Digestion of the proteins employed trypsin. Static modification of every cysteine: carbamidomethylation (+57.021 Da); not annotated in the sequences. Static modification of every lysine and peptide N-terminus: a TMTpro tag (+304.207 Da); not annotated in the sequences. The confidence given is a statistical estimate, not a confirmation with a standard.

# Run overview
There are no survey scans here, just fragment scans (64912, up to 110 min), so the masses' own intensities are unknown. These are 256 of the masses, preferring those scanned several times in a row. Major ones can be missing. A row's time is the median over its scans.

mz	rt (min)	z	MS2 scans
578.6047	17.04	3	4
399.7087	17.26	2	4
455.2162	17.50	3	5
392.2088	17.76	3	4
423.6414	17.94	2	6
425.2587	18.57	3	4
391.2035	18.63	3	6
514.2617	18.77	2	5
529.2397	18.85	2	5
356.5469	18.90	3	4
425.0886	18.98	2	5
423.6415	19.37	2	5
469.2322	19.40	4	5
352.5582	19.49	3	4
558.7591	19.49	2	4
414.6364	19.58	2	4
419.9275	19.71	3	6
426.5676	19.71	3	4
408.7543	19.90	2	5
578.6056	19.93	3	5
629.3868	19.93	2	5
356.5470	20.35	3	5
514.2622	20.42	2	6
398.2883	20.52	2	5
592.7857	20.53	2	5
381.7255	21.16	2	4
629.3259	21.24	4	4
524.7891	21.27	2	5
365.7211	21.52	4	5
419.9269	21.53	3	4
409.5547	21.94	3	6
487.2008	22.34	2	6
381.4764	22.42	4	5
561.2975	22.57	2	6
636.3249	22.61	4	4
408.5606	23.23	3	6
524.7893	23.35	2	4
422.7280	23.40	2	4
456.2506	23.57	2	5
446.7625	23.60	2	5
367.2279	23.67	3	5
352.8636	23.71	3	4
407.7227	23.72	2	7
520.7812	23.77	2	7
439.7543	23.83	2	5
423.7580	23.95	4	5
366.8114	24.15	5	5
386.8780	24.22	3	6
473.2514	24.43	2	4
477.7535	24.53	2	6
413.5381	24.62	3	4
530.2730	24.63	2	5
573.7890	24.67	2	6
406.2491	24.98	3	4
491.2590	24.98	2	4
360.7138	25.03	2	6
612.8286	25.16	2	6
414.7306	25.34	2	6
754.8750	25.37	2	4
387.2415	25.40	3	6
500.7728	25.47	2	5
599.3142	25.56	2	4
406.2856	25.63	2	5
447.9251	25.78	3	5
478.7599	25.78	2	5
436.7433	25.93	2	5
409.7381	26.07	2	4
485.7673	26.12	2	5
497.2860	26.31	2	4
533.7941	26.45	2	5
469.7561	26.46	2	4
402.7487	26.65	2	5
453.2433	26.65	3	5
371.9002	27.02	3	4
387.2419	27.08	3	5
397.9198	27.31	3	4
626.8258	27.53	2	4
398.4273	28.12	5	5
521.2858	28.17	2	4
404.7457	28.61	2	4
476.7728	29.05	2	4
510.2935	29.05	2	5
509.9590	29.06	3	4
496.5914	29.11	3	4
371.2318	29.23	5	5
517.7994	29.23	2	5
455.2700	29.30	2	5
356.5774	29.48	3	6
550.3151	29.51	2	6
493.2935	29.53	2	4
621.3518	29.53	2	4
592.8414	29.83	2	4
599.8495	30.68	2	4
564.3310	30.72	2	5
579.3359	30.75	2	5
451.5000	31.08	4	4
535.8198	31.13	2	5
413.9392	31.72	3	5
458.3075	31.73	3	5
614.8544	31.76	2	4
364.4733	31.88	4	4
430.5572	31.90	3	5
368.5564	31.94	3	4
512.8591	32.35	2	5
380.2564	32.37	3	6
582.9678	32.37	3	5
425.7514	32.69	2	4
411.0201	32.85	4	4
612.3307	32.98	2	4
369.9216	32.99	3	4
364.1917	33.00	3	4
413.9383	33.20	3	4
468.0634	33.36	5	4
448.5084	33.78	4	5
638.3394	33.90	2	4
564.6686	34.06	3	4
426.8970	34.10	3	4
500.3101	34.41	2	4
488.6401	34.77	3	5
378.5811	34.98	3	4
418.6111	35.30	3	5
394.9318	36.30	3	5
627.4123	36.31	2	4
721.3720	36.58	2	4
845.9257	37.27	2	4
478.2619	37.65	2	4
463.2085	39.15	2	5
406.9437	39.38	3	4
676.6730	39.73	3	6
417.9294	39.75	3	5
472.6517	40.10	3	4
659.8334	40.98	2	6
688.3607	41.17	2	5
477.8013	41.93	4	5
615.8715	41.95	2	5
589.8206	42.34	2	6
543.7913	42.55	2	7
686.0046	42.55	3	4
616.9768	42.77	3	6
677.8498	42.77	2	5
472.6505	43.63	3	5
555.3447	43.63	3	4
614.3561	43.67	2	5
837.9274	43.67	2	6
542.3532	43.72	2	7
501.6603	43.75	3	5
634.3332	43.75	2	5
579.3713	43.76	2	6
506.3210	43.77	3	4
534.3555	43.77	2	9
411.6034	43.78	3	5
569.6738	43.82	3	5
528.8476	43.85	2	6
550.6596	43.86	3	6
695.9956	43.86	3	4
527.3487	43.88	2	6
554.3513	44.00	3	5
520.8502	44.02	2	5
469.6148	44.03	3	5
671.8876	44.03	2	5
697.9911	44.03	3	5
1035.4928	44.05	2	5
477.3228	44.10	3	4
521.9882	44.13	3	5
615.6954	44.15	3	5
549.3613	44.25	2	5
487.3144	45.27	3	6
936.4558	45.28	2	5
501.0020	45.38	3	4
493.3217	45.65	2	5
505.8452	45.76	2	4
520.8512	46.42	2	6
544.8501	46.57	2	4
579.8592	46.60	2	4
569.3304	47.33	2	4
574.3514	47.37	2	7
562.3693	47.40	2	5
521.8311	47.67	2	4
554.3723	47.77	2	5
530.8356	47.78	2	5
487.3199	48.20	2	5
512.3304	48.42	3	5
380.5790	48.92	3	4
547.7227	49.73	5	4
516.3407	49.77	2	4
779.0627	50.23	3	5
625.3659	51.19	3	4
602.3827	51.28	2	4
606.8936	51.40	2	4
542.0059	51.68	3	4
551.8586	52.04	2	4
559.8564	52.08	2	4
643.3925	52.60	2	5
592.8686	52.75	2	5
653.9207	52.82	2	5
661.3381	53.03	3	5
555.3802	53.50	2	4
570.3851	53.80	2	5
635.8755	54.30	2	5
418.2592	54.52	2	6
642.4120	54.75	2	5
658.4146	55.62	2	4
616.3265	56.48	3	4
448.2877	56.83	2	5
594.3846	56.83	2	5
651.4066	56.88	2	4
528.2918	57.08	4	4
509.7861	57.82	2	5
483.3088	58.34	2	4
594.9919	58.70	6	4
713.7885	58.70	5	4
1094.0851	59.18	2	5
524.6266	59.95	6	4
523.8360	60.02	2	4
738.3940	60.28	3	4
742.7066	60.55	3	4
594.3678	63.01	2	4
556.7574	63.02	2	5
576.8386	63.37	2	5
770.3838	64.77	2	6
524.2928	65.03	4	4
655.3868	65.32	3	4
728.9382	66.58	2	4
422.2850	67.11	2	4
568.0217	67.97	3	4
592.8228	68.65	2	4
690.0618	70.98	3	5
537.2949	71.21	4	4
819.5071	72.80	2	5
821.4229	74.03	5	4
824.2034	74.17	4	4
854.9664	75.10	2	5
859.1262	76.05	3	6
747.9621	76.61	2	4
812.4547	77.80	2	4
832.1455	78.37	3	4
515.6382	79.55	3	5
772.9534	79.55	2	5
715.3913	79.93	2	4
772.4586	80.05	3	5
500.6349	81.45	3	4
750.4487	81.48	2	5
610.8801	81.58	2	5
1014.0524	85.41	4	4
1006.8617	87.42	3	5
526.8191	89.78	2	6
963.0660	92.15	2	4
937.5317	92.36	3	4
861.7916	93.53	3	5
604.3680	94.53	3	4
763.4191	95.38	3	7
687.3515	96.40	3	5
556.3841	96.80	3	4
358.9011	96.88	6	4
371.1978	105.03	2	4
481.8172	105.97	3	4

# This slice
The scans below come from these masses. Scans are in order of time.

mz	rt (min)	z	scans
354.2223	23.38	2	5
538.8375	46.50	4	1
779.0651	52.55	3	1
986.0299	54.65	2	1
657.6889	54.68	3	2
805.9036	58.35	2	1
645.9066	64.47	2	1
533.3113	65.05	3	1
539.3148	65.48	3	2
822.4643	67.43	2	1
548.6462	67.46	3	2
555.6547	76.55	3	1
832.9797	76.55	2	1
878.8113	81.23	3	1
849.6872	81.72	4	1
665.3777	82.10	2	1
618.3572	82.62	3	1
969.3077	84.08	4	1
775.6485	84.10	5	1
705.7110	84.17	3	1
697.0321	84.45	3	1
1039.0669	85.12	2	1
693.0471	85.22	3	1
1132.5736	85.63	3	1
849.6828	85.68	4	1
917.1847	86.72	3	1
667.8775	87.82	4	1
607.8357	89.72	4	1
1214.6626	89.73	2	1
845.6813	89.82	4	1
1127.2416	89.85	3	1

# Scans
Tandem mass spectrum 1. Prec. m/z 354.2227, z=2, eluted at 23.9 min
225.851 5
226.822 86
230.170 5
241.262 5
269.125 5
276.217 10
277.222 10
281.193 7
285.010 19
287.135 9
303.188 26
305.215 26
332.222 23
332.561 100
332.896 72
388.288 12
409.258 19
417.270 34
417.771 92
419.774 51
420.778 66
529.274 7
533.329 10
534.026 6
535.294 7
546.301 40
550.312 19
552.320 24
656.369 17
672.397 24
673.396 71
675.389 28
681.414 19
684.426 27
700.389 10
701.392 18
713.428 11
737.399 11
Peak assignments: nothing assigned
Possible peptides: none found

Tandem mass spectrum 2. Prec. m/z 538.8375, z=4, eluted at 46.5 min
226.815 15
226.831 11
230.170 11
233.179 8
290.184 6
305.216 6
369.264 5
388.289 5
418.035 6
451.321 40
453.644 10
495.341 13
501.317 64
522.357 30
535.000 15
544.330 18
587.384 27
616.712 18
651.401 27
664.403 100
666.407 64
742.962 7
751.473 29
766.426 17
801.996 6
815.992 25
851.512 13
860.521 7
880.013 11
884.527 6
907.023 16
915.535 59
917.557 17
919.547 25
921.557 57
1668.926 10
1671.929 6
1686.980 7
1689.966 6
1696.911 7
Peak assignments: 451.321 y1+; 522.357 y2+; 651.401 y3+; 766.426 y4+; 369.264 b1++; 751.473 b8++; 501.317 b8+++; 815.992 b9++; 544.330 b9+++; 851.512 b10++; 495.341 b3-NH3++; 587.384 b5-NH3++; 742.962 b8-NH3++; 305.216 cleaved tag
Possible peptides:
  KLRPSPVDEAK (0.99)

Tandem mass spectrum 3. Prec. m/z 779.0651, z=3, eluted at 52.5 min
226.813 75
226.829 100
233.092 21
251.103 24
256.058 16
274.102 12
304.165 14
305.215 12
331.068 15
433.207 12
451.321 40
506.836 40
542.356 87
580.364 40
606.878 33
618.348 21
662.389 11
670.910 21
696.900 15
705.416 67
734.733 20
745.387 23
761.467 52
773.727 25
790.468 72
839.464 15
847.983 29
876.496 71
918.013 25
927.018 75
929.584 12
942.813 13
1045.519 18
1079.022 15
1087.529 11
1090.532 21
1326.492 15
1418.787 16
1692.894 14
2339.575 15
Peak assignments: nothing assigned
Possible peptides: no reliable match

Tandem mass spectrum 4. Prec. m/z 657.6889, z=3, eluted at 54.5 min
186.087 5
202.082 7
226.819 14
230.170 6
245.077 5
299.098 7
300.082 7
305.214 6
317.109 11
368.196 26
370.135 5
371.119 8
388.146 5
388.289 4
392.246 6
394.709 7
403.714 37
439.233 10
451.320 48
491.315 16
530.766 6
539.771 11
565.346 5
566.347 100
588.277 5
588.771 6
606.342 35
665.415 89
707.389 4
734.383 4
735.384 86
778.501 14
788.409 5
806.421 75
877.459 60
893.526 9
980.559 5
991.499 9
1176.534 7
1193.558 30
Peak assignments: 451.320 y1+; 566.347 y2+; 665.415 y3+; 778.501 y4+; 893.526 y5+; 980.559 y6+; 392.246 b1+; 491.315 b2+; 606.342 b3+; 735.384 b4+; 806.421 b5+; 877.459 b6+; 991.499 b7+; 1193.558 b9+; 788.409 b5-H2O+; 1176.534 b9-NH3+; 707.389 a4+; 186.087 internal AN; 202.082 internal NS; 245.077 internal DE; 299.098 internal NSD-H2O; 317.109 internal NSD; 388.146 internal ANSD; 305.214 cleaved tag
Possible peptides:
  SVDEAANSDIVDK (0.99)

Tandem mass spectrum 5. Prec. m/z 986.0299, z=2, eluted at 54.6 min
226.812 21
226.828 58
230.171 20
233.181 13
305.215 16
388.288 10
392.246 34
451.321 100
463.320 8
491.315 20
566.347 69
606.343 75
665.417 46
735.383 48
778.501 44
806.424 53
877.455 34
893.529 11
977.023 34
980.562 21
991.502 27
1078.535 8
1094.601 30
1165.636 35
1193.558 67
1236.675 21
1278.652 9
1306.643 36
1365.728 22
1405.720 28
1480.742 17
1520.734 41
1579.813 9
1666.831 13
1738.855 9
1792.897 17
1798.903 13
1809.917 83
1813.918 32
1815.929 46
Same neutral mass as scan 4, at another charge and at about the same time. The peaks in common include that scan's b7+, b9+, y1+, y2+, y3+, y4+, y5+ and y6+.
Peak assignments: 451.321 y1+; 566.347 y2+; 665.417 y3+; 778.501 y4+; 893.529 y5+; 980.562 y6+; 1094.601 y7+; 1165.636 y8+; 1236.675 y9+; 1365.728 y10+; 1480.742 y11+; 1579.813 y12+; 392.246 b1+; 491.315 b2+; 606.343 b3+; 735.383 b4+; 806.424 b5+; 877.455 b6+; 991.502 b7+; 1078.535 b8+; 1193.558 b9+; 1306.643 b10+; 1405.720 b11+; 1520.734 b12+; 463.320 a2+; 1278.652 a10+; 977.023 precursor-H2O++; 305.215 cleaved tag
Possible peptides:
  SVDEAANSDIVDK (0.99)

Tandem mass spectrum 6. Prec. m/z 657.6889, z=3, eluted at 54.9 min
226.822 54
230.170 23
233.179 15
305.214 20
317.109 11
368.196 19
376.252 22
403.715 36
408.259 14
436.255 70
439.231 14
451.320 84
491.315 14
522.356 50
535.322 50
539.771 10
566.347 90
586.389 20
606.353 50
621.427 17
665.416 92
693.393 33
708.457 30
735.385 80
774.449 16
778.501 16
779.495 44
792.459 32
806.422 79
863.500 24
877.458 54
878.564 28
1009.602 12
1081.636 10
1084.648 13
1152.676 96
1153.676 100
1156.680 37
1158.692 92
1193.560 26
The same precursor as scan 4 and at about the same time. Recurring here: scan 4's b4+, b5+, b6+, b9+, y1+, y2+, y3+ and y4+.
Peak assignments: 451.320 y1+; 566.347 y2+; 665.416 y3+; 778.501 y4+; 491.315 b2+; 735.385 b4+; 806.422 b5+; 877.458 b6+; 1193.560 b9+; 317.109 internal NSD; 305.214 cleaved tag
Possible peptides:
  SVDEAANSDIVDK (0.99)
Another precursor seems to contribute: MVASVAK (2+, m/z 657.41): 522.356 y2+; 535.322 b2+; 621.427 y3+; 693.393 b4+; 708.457 y4+; 779.495 y5+; 792.459 b5+; 863.500 b6+; 878.564 y6+

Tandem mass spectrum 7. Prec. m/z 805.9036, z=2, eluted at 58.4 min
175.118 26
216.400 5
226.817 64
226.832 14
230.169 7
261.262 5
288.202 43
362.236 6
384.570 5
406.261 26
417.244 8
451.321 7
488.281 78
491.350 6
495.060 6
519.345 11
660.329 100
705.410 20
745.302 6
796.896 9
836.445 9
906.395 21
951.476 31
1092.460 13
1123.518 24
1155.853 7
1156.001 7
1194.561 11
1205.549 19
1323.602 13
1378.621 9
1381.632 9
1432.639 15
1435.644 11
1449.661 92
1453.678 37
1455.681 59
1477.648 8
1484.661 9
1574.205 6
Peak assignments: 175.118 y1+; 288.202 y2+; 417.244 y3+; 488.281 y4+; 660.329 y6+; 906.395 y8+; 1092.460 y10+; 1205.549 y11+; 406.261 b1+; 519.345 b2+; 705.410 b4+; 836.445 b5+; 951.476 b6+; 1123.518 b8+; 1194.561 b9+; 1323.602 b10+; 491.350 a2+; 796.896 precursor-H2O++
Possible peptides:
  TLGEMN(deam)GDAELR (0.99)

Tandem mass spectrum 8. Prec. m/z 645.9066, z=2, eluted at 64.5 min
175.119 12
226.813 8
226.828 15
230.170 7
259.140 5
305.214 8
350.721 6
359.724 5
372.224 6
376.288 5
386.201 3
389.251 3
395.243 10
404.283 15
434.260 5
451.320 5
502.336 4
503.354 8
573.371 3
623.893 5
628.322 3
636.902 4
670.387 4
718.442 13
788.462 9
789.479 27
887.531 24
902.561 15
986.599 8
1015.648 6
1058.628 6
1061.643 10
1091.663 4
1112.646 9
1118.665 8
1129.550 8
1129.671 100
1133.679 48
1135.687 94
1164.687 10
Peak assignments: 175.119 y1+; 389.251 y3+; 502.336 y4+; 573.371 y5+; 788.462 y7+; 887.531 y8+; 404.283 b1+; 503.354 b2+; 718.442 b4+; 789.479 b5+; 902.561 b6+; 1015.648 b7+; 259.140 y2-NH3+; 372.224 y3-NH3+; 670.387 y6-NH3+; 376.288 a1+; 636.902 precursor-H2O++; 386.201 internal VTNA; 305.214 cleaved tag
Possible peptides:
  VVTNALLTR (0.99)

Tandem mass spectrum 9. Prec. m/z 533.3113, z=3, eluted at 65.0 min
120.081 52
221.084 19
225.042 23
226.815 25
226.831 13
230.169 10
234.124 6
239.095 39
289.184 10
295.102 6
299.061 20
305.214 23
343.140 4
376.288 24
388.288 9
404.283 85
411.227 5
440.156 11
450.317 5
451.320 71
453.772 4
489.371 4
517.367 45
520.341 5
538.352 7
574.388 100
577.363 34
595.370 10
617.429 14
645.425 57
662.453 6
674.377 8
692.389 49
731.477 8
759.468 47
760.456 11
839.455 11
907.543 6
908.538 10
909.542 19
Peak assignments: nothing assigned
Possible peptides: unassigned

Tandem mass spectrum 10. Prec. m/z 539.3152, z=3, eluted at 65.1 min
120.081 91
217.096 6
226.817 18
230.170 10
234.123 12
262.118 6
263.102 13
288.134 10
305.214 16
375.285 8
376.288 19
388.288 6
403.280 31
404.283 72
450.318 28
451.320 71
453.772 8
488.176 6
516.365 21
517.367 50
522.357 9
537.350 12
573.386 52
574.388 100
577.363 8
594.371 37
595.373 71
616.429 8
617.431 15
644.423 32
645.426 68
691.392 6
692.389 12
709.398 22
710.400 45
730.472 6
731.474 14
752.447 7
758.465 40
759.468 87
Peak assignments: 451.320 y1+; 595.373 y3+; 710.400 y4+; 404.283 b1+; 517.367 b2+; 574.388 b3+; 645.426 b4+; 759.468 b5+; 577.363 y3-H2O+; 692.389 y4-H2O+; 376.288 a1+; 617.431 a4+; 731.474 a5+; 234.123 internal NF-CO; 262.118 internal NF; 263.102 internal FD; 120.081 Imm-F; 305.214 cleaved tag
Possible peptides:
  VLGANFDGSK (0.99)

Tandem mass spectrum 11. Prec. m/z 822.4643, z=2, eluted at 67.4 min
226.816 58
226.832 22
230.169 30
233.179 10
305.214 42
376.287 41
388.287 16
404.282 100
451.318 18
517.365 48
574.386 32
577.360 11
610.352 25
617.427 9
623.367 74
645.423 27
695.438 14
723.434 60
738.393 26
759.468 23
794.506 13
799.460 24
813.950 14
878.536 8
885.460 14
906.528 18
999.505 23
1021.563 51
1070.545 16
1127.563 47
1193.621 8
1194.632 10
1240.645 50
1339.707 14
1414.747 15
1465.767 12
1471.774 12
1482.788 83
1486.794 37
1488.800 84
Against scan 10, the neutral mass is about 27.99 Da heavier. Recurring here: scan 10's b1+, b2+, b3+, b4+, b5+ and y1+. Shifted by that mass: scan 10's y3+ to 623.367, y4+ to 738.393.
Peak assignments: 451.318 y1+; 623.367 y3+; 738.393 y4+; 885.460 y5+; 999.505 y6+; 1070.545 y7+; 1127.563 y8+; 1240.645 y9+; 404.282 b1+; 517.365 b2+; 574.386 b3+; 645.423 b4+; 759.468 b5+; 906.528 b6+; 1021.563 b7+; 1193.621 b9+; 376.287 a1+; 617.427 a4+; 878.536 a6+; 813.950 precursor-NH3++; 305.214 cleaved tag; 1194.632 b9+ iso1
Possible peptides:
  VLGANFDGS(fo)K (0.90)

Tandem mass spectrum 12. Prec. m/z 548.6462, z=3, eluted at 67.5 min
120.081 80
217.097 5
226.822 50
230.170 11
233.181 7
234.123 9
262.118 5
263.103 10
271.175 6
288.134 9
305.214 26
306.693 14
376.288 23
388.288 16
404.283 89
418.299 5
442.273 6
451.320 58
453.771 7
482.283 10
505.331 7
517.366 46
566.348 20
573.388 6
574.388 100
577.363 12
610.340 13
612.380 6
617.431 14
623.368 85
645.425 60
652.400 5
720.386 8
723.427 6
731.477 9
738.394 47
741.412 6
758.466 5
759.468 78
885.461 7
The same neutral mass as scan 11, at another charge and at about the same time. The peaks in common include that scan's b2+, b3+, b4+, b5+, y1+, y3+, y4+ and y5+.
Peak assignments: 451.320 y1+; 566.348 y2+; 623.368 y3+; 738.394 y4+; 885.461 y5+; 404.283 b1+; 517.366 b2+; 574.388 b3+; 645.425 b4+; 759.468 b5+; 720.386 y4-H2O+; 376.288 a1+; 617.431 a4+; 731.477 a5+; 234.123 internal NF-CO; 262.118 internal NF; 263.103 internal FD; 120.081 Imm-F; 305.214 cleaved tag
Possible peptides:
  VLGANFDGS(fo)K (0.90)

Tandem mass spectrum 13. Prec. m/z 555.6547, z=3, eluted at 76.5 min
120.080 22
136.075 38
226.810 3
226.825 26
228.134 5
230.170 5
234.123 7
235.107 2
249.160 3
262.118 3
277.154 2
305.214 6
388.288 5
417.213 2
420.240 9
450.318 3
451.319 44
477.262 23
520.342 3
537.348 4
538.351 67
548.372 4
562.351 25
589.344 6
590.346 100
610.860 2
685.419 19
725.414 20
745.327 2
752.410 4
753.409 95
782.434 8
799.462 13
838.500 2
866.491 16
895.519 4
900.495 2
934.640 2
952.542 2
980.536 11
Peak assignments: 451.319 y1+; 538.351 y2+; 685.419 y3+; 799.462 y4+; 420.240 b1+; 477.262 b2+; 590.346 b3+; 753.409 b4+; 866.491 b5+; 980.536 b6+; 520.342 y2-H2O+; 782.434 y4-NH3+; 895.519 y5-NH3+; 562.351 a3+; 725.414 a4+; 838.500 a5+; 952.542 a6+; 228.134 internal LN; 234.123 internal NF-CO; 235.107 internal FS; 249.160 internal LY-CO; 262.118 internal NF; 277.154 internal LY; 120.080 Imm-F; 136.075 Imm-Y; 305.214 cleaved tag
Possible peptides:
  DGLYLNFSK (0.99)

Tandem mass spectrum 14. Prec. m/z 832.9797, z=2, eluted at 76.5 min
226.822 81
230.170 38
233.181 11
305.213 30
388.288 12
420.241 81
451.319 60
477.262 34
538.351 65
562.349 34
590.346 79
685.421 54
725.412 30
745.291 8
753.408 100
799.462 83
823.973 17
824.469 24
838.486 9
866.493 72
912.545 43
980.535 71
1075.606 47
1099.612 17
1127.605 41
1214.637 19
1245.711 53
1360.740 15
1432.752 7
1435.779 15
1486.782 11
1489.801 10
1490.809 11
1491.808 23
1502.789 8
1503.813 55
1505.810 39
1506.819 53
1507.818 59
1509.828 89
Same neutral mass as scan 13, at another charge and at about the same time. Shared peaks include that scan's b3+, b4+, b5+, b6+, y1+, y2+, y3+ and y4+.
Peak assignments: 451.319 y1+; 538.351 y2+; 685.421 y3+; 799.462 y4+; 912.545 y5+; 1075.606 y6+; 1245.711 y8+; 420.241 b1+; 477.262 b2+; 590.346 b3+; 753.408 b4+; 866.493 b5+; 980.535 b6+; 1127.605 b7+; 1214.637 b8+; 562.349 a3+; 725.412 a4+; 1099.612 a7+; 823.973 precursor-H2O++; 824.469 precursor-NH3++; 305.213 cleaved tag
Possible peptides:
  DGLYLNFSK (0.99)

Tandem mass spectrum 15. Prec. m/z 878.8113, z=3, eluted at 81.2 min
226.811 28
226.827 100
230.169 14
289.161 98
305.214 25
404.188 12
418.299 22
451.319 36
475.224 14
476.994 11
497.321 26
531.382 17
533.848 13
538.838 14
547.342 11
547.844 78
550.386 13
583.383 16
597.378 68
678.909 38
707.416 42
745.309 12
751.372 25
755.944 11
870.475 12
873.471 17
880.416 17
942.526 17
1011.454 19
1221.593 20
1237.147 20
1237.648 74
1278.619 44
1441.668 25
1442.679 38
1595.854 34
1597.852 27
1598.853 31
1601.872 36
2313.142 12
Peak assignments: 289.161 y2+; 404.188 y3+; 475.224 y4+; 751.372 y6+; 880.416 y7+; 1011.454 y8+; 1221.593 y10+; 1278.619 y11+; 1441.668 y12+; 497.321 b3++; 547.844 b4++; 597.378 b5++; 678.909 b6++; 707.416 b7++; 755.944 b8++; 942.526 b11++; 538.838 b4-H2O++; 305.214 cleaved tag; 1442.679 y12+ iso1
Possible peptides:
  KQQTVYGPLMEYIADNR (0.99)

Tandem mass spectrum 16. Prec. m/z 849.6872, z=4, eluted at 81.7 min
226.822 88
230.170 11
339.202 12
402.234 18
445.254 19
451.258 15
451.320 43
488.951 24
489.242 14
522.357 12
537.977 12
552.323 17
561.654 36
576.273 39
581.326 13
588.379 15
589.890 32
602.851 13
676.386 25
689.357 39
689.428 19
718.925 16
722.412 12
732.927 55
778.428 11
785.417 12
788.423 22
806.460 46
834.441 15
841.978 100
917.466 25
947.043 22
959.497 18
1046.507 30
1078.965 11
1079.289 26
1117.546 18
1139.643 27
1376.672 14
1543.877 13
Peak assignments: 451.320 y1+; 588.379 y2+; 689.428 y3+; 722.412 y10++; 917.466 y13++; 581.326 b2+; 785.417 b4+
Possible peptides:
  EFFGSSQLSQFM(ox)DQTNPLSEITHK (0.90)
Another precursor seems to contribute: DKNHTFLFAPLQGTTAEEVLSAQDR (4+, m/z 849.96): 489.242 y4+; 576.273 y5+; 689.357 y6+; 788.423 y7+; 1046.507 y9+; 1117.546 y10+; 1376.672 y13+

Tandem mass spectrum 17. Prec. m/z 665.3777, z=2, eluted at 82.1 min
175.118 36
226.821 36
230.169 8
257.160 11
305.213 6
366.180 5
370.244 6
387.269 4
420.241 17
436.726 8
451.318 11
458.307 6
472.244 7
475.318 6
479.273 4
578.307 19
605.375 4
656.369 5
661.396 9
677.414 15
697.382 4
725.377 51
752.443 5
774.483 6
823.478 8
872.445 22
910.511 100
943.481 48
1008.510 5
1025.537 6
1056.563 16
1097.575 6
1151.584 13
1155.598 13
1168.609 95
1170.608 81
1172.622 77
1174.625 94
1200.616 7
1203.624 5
Peak assignments: 175.118 y1+; 387.269 y3+; 458.307 y4+; 605.375 y5+; 752.443 y6+; 823.478 y7+; 910.511 y8+; 420.241 b1+; 578.307 b3+; 725.377 b4+; 872.445 b5+; 943.481 b6+; 1056.563 b7+; 257.160 y2-NH3+; 370.244 y3-NH3+; 479.273 a2+; 697.382 a4+; 656.369 precursor-H2O++; 366.180 internal AFF; 305.213 cleaved tag
Possible peptides:
  DSAFFALVR (0.99)

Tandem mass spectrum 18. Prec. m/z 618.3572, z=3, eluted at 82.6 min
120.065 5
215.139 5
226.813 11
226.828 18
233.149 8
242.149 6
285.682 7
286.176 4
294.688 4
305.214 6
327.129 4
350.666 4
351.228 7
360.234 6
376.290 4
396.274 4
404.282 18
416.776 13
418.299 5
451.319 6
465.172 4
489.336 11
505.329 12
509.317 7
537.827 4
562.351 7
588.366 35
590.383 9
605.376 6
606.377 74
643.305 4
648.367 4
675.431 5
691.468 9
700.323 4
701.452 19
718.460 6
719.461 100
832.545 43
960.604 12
Peak assignments: 120.065 y1+; 233.149 y2+; 404.282 b1+; 505.329 b2+; 606.377 b3+; 719.461 b4+; 832.545 b5+; 960.604 b6+; 215.139 y2-H2O+; 286.176 y3-H2O+; 588.366 b3-H2O+; 701.452 b4-H2O+; 376.290 a1+; 691.468 a4+; 242.149 internal IQ; 305.214 cleaved tag
Possible peptides:
  VTTIIQGGTSSVTALT (0.99)

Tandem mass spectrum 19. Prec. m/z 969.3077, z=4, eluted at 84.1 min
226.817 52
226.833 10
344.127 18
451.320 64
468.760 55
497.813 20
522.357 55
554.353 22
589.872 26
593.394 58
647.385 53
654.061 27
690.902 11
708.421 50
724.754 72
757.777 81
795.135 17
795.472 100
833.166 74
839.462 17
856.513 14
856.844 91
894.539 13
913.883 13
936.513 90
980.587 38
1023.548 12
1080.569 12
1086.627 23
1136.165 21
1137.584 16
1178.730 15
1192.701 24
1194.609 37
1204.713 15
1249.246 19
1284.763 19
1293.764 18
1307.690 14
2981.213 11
Peak assignments: 451.320 y1+; 522.357 y2+; 593.394 y3+; 708.421 y4+; 839.462 y5+; 936.513 y6+; 468.760 y6++; 1023.548 y7+; 1080.569 y8+; 1137.584 y9+; 1194.609 y10+; 1307.690 y11+; 497.813 b4++; 554.353 b5++; 1178.730 b6+; 589.872 b6++; 856.513 b16+++; 344.127 internal PMD
Possible peptides:
  KGAELANSFKPDVIIALGGGSPMDAAK (0.99)

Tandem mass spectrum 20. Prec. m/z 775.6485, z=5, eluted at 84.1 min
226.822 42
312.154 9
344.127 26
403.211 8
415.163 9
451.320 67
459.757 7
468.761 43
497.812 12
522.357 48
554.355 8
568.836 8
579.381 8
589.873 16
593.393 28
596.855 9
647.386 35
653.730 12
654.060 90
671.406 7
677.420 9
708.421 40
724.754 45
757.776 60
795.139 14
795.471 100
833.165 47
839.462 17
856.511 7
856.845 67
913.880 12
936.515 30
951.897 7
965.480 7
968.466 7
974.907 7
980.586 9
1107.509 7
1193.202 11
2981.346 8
The same neutral mass as scan 19, at another charge and at about the same time. Shared peaks include that scan's b16+++, y1+, y2+, y3+, y4+, y5+, y6+ and y6++.
Peak assignments: 451.320 y1+; 522.357 y2+; 593.393 y3+; 708.421 y4+; 839.462 y5+; 936.515 y6+; 468.761 y6++; 497.812 b4++; 554.355 b5++; 589.873 b6++; 653.730 b10+++; 795.139 b14+++; 856.511 b16+++; 459.757 y6-H2O++; 312.154 internal PDV; 344.127 internal PMD; 415.163 internal PMDA
Possible peptides:
  KGAELANSFKPDVIIALGGGSPMDAAK (0.90)

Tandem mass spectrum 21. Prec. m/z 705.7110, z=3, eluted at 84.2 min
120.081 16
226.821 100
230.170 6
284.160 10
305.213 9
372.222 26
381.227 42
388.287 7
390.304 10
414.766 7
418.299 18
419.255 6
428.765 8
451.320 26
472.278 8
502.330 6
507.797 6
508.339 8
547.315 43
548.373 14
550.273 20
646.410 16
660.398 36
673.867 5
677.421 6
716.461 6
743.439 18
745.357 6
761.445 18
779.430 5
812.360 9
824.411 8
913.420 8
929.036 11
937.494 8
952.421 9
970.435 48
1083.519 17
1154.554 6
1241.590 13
Peak assignments: 550.273 y4+; 812.360 y6+; 913.420 y7+; 970.435 y8+; 1083.519 y9+; 1154.554 y10+; 1241.590 y11+; 419.255 b2+; 547.315 b3+; 660.398 b4+; 761.445 b5+; 952.421 y8-H2O+; 743.439 b5-H2O+; 120.081 Imm-F; 305.213 cleaved tag
Possible peptides:
  GGQITLSALGTFDNFNR (0.99)

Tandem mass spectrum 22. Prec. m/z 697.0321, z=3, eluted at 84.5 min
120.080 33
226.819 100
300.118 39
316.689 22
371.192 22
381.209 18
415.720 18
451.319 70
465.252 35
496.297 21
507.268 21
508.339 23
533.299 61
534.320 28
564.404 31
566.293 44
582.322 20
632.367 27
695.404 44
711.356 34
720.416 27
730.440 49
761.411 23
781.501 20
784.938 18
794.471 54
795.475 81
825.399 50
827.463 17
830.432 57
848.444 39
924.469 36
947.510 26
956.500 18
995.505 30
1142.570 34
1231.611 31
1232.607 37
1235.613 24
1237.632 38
Peak assignments: 507.268 y5+; 711.356 y7+; 825.399 y8+; 924.469 y9+; 995.505 y10+; 1142.570 y11+; 533.299 b2+; 632.367 b3+; 761.411 b4+; 848.444 b5+; 947.510 b6+; 830.432 b5-H2O+; 120.080 Imm-F
Possible peptides:
  NNVESVFAVNGFGFAGR (0.99)

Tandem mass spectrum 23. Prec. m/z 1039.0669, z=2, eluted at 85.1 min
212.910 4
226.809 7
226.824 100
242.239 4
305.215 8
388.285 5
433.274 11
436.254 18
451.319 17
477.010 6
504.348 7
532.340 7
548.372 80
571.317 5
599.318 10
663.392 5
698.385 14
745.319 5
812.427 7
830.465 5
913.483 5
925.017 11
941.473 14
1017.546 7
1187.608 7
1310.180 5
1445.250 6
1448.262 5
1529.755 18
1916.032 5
Peak assignments: 451.319 y1+; 548.372 y2+; 663.392 y3+; 436.254 b1+; 599.318 b2+; 698.385 b3+; 812.427 b4+; 941.473 b5+; 1187.608 b7+; 1529.755 b11+; 571.317 a2+; 305.215 cleaved tag
Possible peptides:
  MYVNEVFGGLDPK (0.99)

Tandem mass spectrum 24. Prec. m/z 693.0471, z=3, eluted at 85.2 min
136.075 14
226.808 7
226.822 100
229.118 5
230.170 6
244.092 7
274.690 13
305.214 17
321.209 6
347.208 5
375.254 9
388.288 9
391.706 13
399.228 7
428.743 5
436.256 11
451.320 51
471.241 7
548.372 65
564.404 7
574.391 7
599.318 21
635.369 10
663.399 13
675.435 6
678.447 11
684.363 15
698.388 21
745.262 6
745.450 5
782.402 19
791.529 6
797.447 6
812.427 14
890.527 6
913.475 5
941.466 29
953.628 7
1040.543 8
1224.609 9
The same neutral mass as scan 23, in a different charge state and at about the same time. The peaks in common include scan 23's b1+, b2+, b3+, b4+, b5+, y1+, y2+ and y3+.
Peak assignments: 451.320 y1+; 548.372 y2+; 274.690 y2++; 663.399 y3+; 890.527 y6+; 436.256 b1+; 599.318 b2+; 698.388 b3+; 812.427 b4+; 941.466 b5+; 1040.543 b6+; 913.475 a5+; 229.118 internal EV; 244.092 internal NE; 136.075 Imm-Y; 305.214 cleaved tag
Possible peptides:
  MYVNEVFGGLDPK (0.99)

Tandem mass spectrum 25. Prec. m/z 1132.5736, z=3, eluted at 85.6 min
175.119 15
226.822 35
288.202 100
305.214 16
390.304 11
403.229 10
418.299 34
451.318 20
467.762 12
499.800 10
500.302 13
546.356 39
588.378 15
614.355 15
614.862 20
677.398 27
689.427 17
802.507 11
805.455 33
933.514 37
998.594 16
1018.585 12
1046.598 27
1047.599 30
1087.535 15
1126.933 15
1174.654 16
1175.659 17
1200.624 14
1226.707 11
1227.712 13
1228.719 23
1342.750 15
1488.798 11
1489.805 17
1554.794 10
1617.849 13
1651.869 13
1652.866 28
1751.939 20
The same neutral mass as scan 16, at another charge, but 4 min later. Recurring here: scan 16's y1+, y2+ and y3+.
Peak assignments: 451.318 y1+; 588.378 y2+; 689.427 y3+; 802.507 y4+; 1018.585 y6+; 1228.719 y8+; 614.862 y8++; 1342.750 y9+; 1087.535 b7+; 1200.624 b8+; 305.214 cleaved tag
Possible peptides:
  EFFGSSQLSQFM(ox)DQTNPLSEITHK (0.90)
Another precursor seems to contribute: LQMQQLQQNNIVYFDLDKYDIR (3+, m/z 1131.94): 175.119 y1+; 288.202 y2+; 403.229 y3+; 546.356 b2+; 677.398 b3+; 805.455 b4+; 933.514 b5+; 998.594 y5+; 1046.598 b6+; 1174.654 b7+; 1226.707 y7+; 1488.798 y9+; 1651.869 y10+

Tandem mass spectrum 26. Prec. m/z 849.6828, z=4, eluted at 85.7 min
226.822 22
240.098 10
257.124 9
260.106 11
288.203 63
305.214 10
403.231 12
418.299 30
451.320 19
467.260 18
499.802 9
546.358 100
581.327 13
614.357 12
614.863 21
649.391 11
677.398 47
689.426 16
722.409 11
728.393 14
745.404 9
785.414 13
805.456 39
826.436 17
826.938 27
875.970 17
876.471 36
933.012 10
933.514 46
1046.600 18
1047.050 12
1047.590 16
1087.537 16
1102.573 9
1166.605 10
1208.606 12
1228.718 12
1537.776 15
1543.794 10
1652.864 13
The same neutral mass as scan 25, in a different charge state and at about the same time. The peaks in common include scan 25's b7+, y1+, y3+, y8+ and y8++.
Peak assignments: 451.320 y1+; 689.426 y3+; 1228.718 y8+; 614.863 y8++; 722.409 y10++; 581.327 b2+; 728.393 b3+; 785.414 b4+; 1087.537 b7+; 305.214 cleaved tag
Possible peptides:
  EFFGSSQLSQFM(ox)DQTNPLSEITHK (0.90)

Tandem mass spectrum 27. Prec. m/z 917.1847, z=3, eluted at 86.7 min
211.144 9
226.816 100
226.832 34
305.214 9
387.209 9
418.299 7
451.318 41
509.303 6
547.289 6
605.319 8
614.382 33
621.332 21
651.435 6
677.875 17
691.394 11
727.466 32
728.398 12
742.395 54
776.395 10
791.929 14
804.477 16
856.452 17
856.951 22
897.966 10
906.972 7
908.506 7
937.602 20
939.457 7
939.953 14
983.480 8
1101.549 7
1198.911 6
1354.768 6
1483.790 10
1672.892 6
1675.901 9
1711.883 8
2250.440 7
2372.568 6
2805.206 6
Peak assignments: 451.318 y1+; 614.382 y2+; 727.466 y3+; 937.602 y5+; 621.332 b8++; 677.875 b9++; 1483.790 b10+; 742.395 b10++; 791.929 b11++; 1711.883 b12+; 856.452 b12++; 906.972 b13++; 897.966 b13-H2O++; 211.144 internal PI; 305.214 cleaved tag; 856.951 b12++ iso1
Possible peptides:
  RFLSDNGFLEVETPILYK (0.99)

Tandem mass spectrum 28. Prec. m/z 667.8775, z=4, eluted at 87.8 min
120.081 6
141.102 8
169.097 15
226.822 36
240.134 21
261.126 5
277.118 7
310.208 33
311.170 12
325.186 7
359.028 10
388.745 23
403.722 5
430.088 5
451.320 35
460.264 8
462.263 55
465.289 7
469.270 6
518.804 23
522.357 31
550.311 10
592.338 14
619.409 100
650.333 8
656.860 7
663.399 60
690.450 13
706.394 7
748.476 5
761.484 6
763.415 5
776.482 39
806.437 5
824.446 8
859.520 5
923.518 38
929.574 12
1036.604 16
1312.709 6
Peak assignments: 451.320 y1+; 522.357 y2+; 619.409 y3+; 310.208 y3++; 690.450 y4+; 761.484 y5+; 929.574 y7+; 465.289 y7++; 550.311 b3+; 663.399 b4+; 776.482 b5+; 923.518 b6+; 1036.604 b7+; 1312.709 b9+; 859.520 b6-CH4SO+; 141.102 internal AP-CO; 169.097 internal AP; 240.134 internal AAP; 261.126 internal IM(ox); 277.118 internal FE; 311.170 internal AAPA; 120.081 Imm-F
Possible peptides:
  TGSLIM(ox)IFEVEGAAPAAAPAK (0.99)

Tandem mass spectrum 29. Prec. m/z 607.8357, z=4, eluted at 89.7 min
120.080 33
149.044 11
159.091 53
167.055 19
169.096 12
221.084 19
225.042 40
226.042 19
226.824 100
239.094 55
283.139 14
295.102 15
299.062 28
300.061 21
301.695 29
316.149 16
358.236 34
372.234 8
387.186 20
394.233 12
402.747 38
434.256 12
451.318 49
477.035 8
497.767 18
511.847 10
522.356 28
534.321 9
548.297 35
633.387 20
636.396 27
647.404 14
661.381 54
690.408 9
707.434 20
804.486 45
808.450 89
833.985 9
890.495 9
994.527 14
Peak assignments: 451.318 y1+; 522.356 y2+; 636.396 y3+; 707.434 y4+; 804.486 y5+; 402.747 y5++; 434.256 b1+; 548.297 b3+; 661.381 b4+; 808.450 b5+; 994.527 b6+; 690.408 y4-NH3+; 394.233 y5-NH3++; 633.387 a4+; 169.096 internal PA; 283.139 internal PAN; 316.149 internal DSL; 387.186 internal DSLA; 120.080 Imm-F; 159.091 Imm-W
Possible peptides:
  EGGIFWMDSLAIPANAK (0.99)

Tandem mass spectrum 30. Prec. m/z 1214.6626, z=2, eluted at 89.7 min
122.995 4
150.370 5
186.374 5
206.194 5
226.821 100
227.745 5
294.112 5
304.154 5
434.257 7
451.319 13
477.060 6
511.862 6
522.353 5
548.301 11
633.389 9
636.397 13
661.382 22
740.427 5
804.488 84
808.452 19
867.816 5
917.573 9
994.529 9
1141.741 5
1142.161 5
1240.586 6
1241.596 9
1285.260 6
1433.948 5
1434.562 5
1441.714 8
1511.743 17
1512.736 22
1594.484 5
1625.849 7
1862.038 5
Same neutral mass as scan 29, in a different charge state and at about the same time. Shared peaks include scan 29's b3+, b4+, b5+, b6+, y1+, y2+, y3+ and y5+.
Peak assignments: 451.319 y1+; 522.353 y2+; 636.397 y3+; 804.488 y5+; 917.573 y6+; 434.257 b1+; 548.301 b3+; 661.382 b4+; 808.452 b5+; 994.529 b6+; 1240.586 b8+; 1511.743 b11+; 633.389 a4+; 1241.596 b8+ iso1; 1512.736 b11+ iso1
Possible peptides:
  EGGIFWMDSLAIPANAK (0.99)

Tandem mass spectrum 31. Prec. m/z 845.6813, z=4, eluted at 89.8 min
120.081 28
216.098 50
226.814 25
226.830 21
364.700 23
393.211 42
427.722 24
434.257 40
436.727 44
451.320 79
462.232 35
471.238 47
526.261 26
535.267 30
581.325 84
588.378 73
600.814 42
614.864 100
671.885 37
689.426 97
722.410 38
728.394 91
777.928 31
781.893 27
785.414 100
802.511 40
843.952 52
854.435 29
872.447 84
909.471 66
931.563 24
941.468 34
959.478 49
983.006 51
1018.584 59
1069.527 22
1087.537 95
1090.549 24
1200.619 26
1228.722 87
Relative to scan 25, this peptide measures about 16.00 Da lighter. The peaks in common include that scan's b8+, y1+, y2+, y3+, y4+, y6+, y8+ and y8++.
Peak assignments: 451.320 y1+; 588.378 y2+; 689.426 y3+; 802.511 y4+; 1018.584 y6+; 1228.722 y8+; 614.864 y8++; 671.885 y9++; 722.410 y10++; 843.952 y12++; 909.471 y13++; 983.006 y14++; 1090.549 y16++; 434.257 b1+; 581.325 b2+; 728.394 b3+; 785.414 b4+; 872.447 b5+; 959.478 b6+; 1087.537 b7+; 1200.619 b8+; 777.928 y11-NH3++; 854.435 b5-H2O+; 941.468 b6-H2O+; 1069.527 b7-H2O+; 216.098 internal SQ; 120.081 Imm-F
Possible peptides:
  EFFGSSQLSQFMDQTNPLSEITHK (0.99)

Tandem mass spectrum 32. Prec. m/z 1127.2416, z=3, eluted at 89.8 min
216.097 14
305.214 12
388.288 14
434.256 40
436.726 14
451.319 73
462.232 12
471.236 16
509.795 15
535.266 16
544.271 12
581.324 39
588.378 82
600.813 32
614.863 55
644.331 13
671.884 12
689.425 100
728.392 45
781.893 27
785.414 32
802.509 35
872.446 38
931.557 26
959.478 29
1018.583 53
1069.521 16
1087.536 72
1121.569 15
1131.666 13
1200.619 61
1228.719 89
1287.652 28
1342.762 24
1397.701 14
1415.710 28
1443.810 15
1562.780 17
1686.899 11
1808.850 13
Same neutral mass as scan 31, in a different charge state and at about the same time. Shared peaks include scan 31's y1+, y2+, y3+, y4+, y6+, y8+, y8++ and y9++.
Peak assignments: 451.319 y1+; 588.378 y2+; 689.425 y3+; 802.509 y4+; 931.557 y5+; 1018.583 y6+; 509.795 y6++; 1131.666 y7+; 1228.719 y8+; 614.863 y8++; 1342.762 y9+; 671.884 y9++; 1443.810 y10+; 1686.899 y12+; 434.256 b1+; 581.324 b2+; 728.392 b3+; 785.414 b4+; 872.446 b5+; 959.478 b6+; 1087.536 b7+; 1200.619 b8+; 1287.652 b9+; 1415.710 b10+; 1562.780 b11+; 1808.850 b13+; 1069.521 b7-H2O+; 1397.701 b10-H2O+; 1121.569 precursor-NH3+++; 216.097 internal SQ; 305.214 cleaved tag
Possible peptides:
  EFFGSSQLSQFMDQTNPLSEITHK (0.99)

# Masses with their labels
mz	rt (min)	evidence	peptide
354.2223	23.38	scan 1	no label
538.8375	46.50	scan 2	KLRPSPVDEAK
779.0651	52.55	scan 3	no label
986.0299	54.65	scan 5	SVDEAANSDIVDK
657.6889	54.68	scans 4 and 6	SVDEAANSDIVDK
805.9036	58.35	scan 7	TLGEMN(deam)GDAELR
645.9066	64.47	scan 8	VVTNALLTR
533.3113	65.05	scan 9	no label
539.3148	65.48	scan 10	VLGANFDGSK
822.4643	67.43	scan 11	VLGANFDGS(fo)K
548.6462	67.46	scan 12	VLGANFDGS(fo)K
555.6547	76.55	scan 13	DGLYLNFSK
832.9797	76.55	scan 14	DGLYLNFSK
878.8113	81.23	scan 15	KQQTVYGPLMEYIADNR
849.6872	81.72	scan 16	EFFGSSQLSQFM(ox)DQTNPLSEITHK
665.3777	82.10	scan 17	DSAFFALVR
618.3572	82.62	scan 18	VTTIIQGGTSSVTALT
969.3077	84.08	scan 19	KGAELANSFKPDVIIALGGGSPMDAAK
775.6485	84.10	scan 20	KGAELANSFKPDVIIALGGGSPMDAAK
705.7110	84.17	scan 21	GGQITLSALGTFDNFNR
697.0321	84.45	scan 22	NNVESVFAVNGFGFAGR
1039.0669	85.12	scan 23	MYVNEVFGGLDPK
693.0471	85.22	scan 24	MYVNEVFGGLDPK
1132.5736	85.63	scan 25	EFFGSSQLSQFM(ox)DQTNPLSEITHK
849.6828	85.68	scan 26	EFFGSSQLSQFM(ox)DQTNPLSEITHK
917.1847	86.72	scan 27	RFLSDNGFLEVETPILYK
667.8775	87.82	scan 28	TGSLIM(ox)IFEVEGAAPAAAPAK
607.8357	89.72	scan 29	EGGIFWMDSLAIPANAK
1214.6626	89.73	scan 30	EGGIFWMDSLAIPANAK
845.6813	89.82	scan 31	EFFGSSQLSQFMDQTNPLSEITHK
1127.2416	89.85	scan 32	EFFGSSQLSQFMDQTNPLSEITHK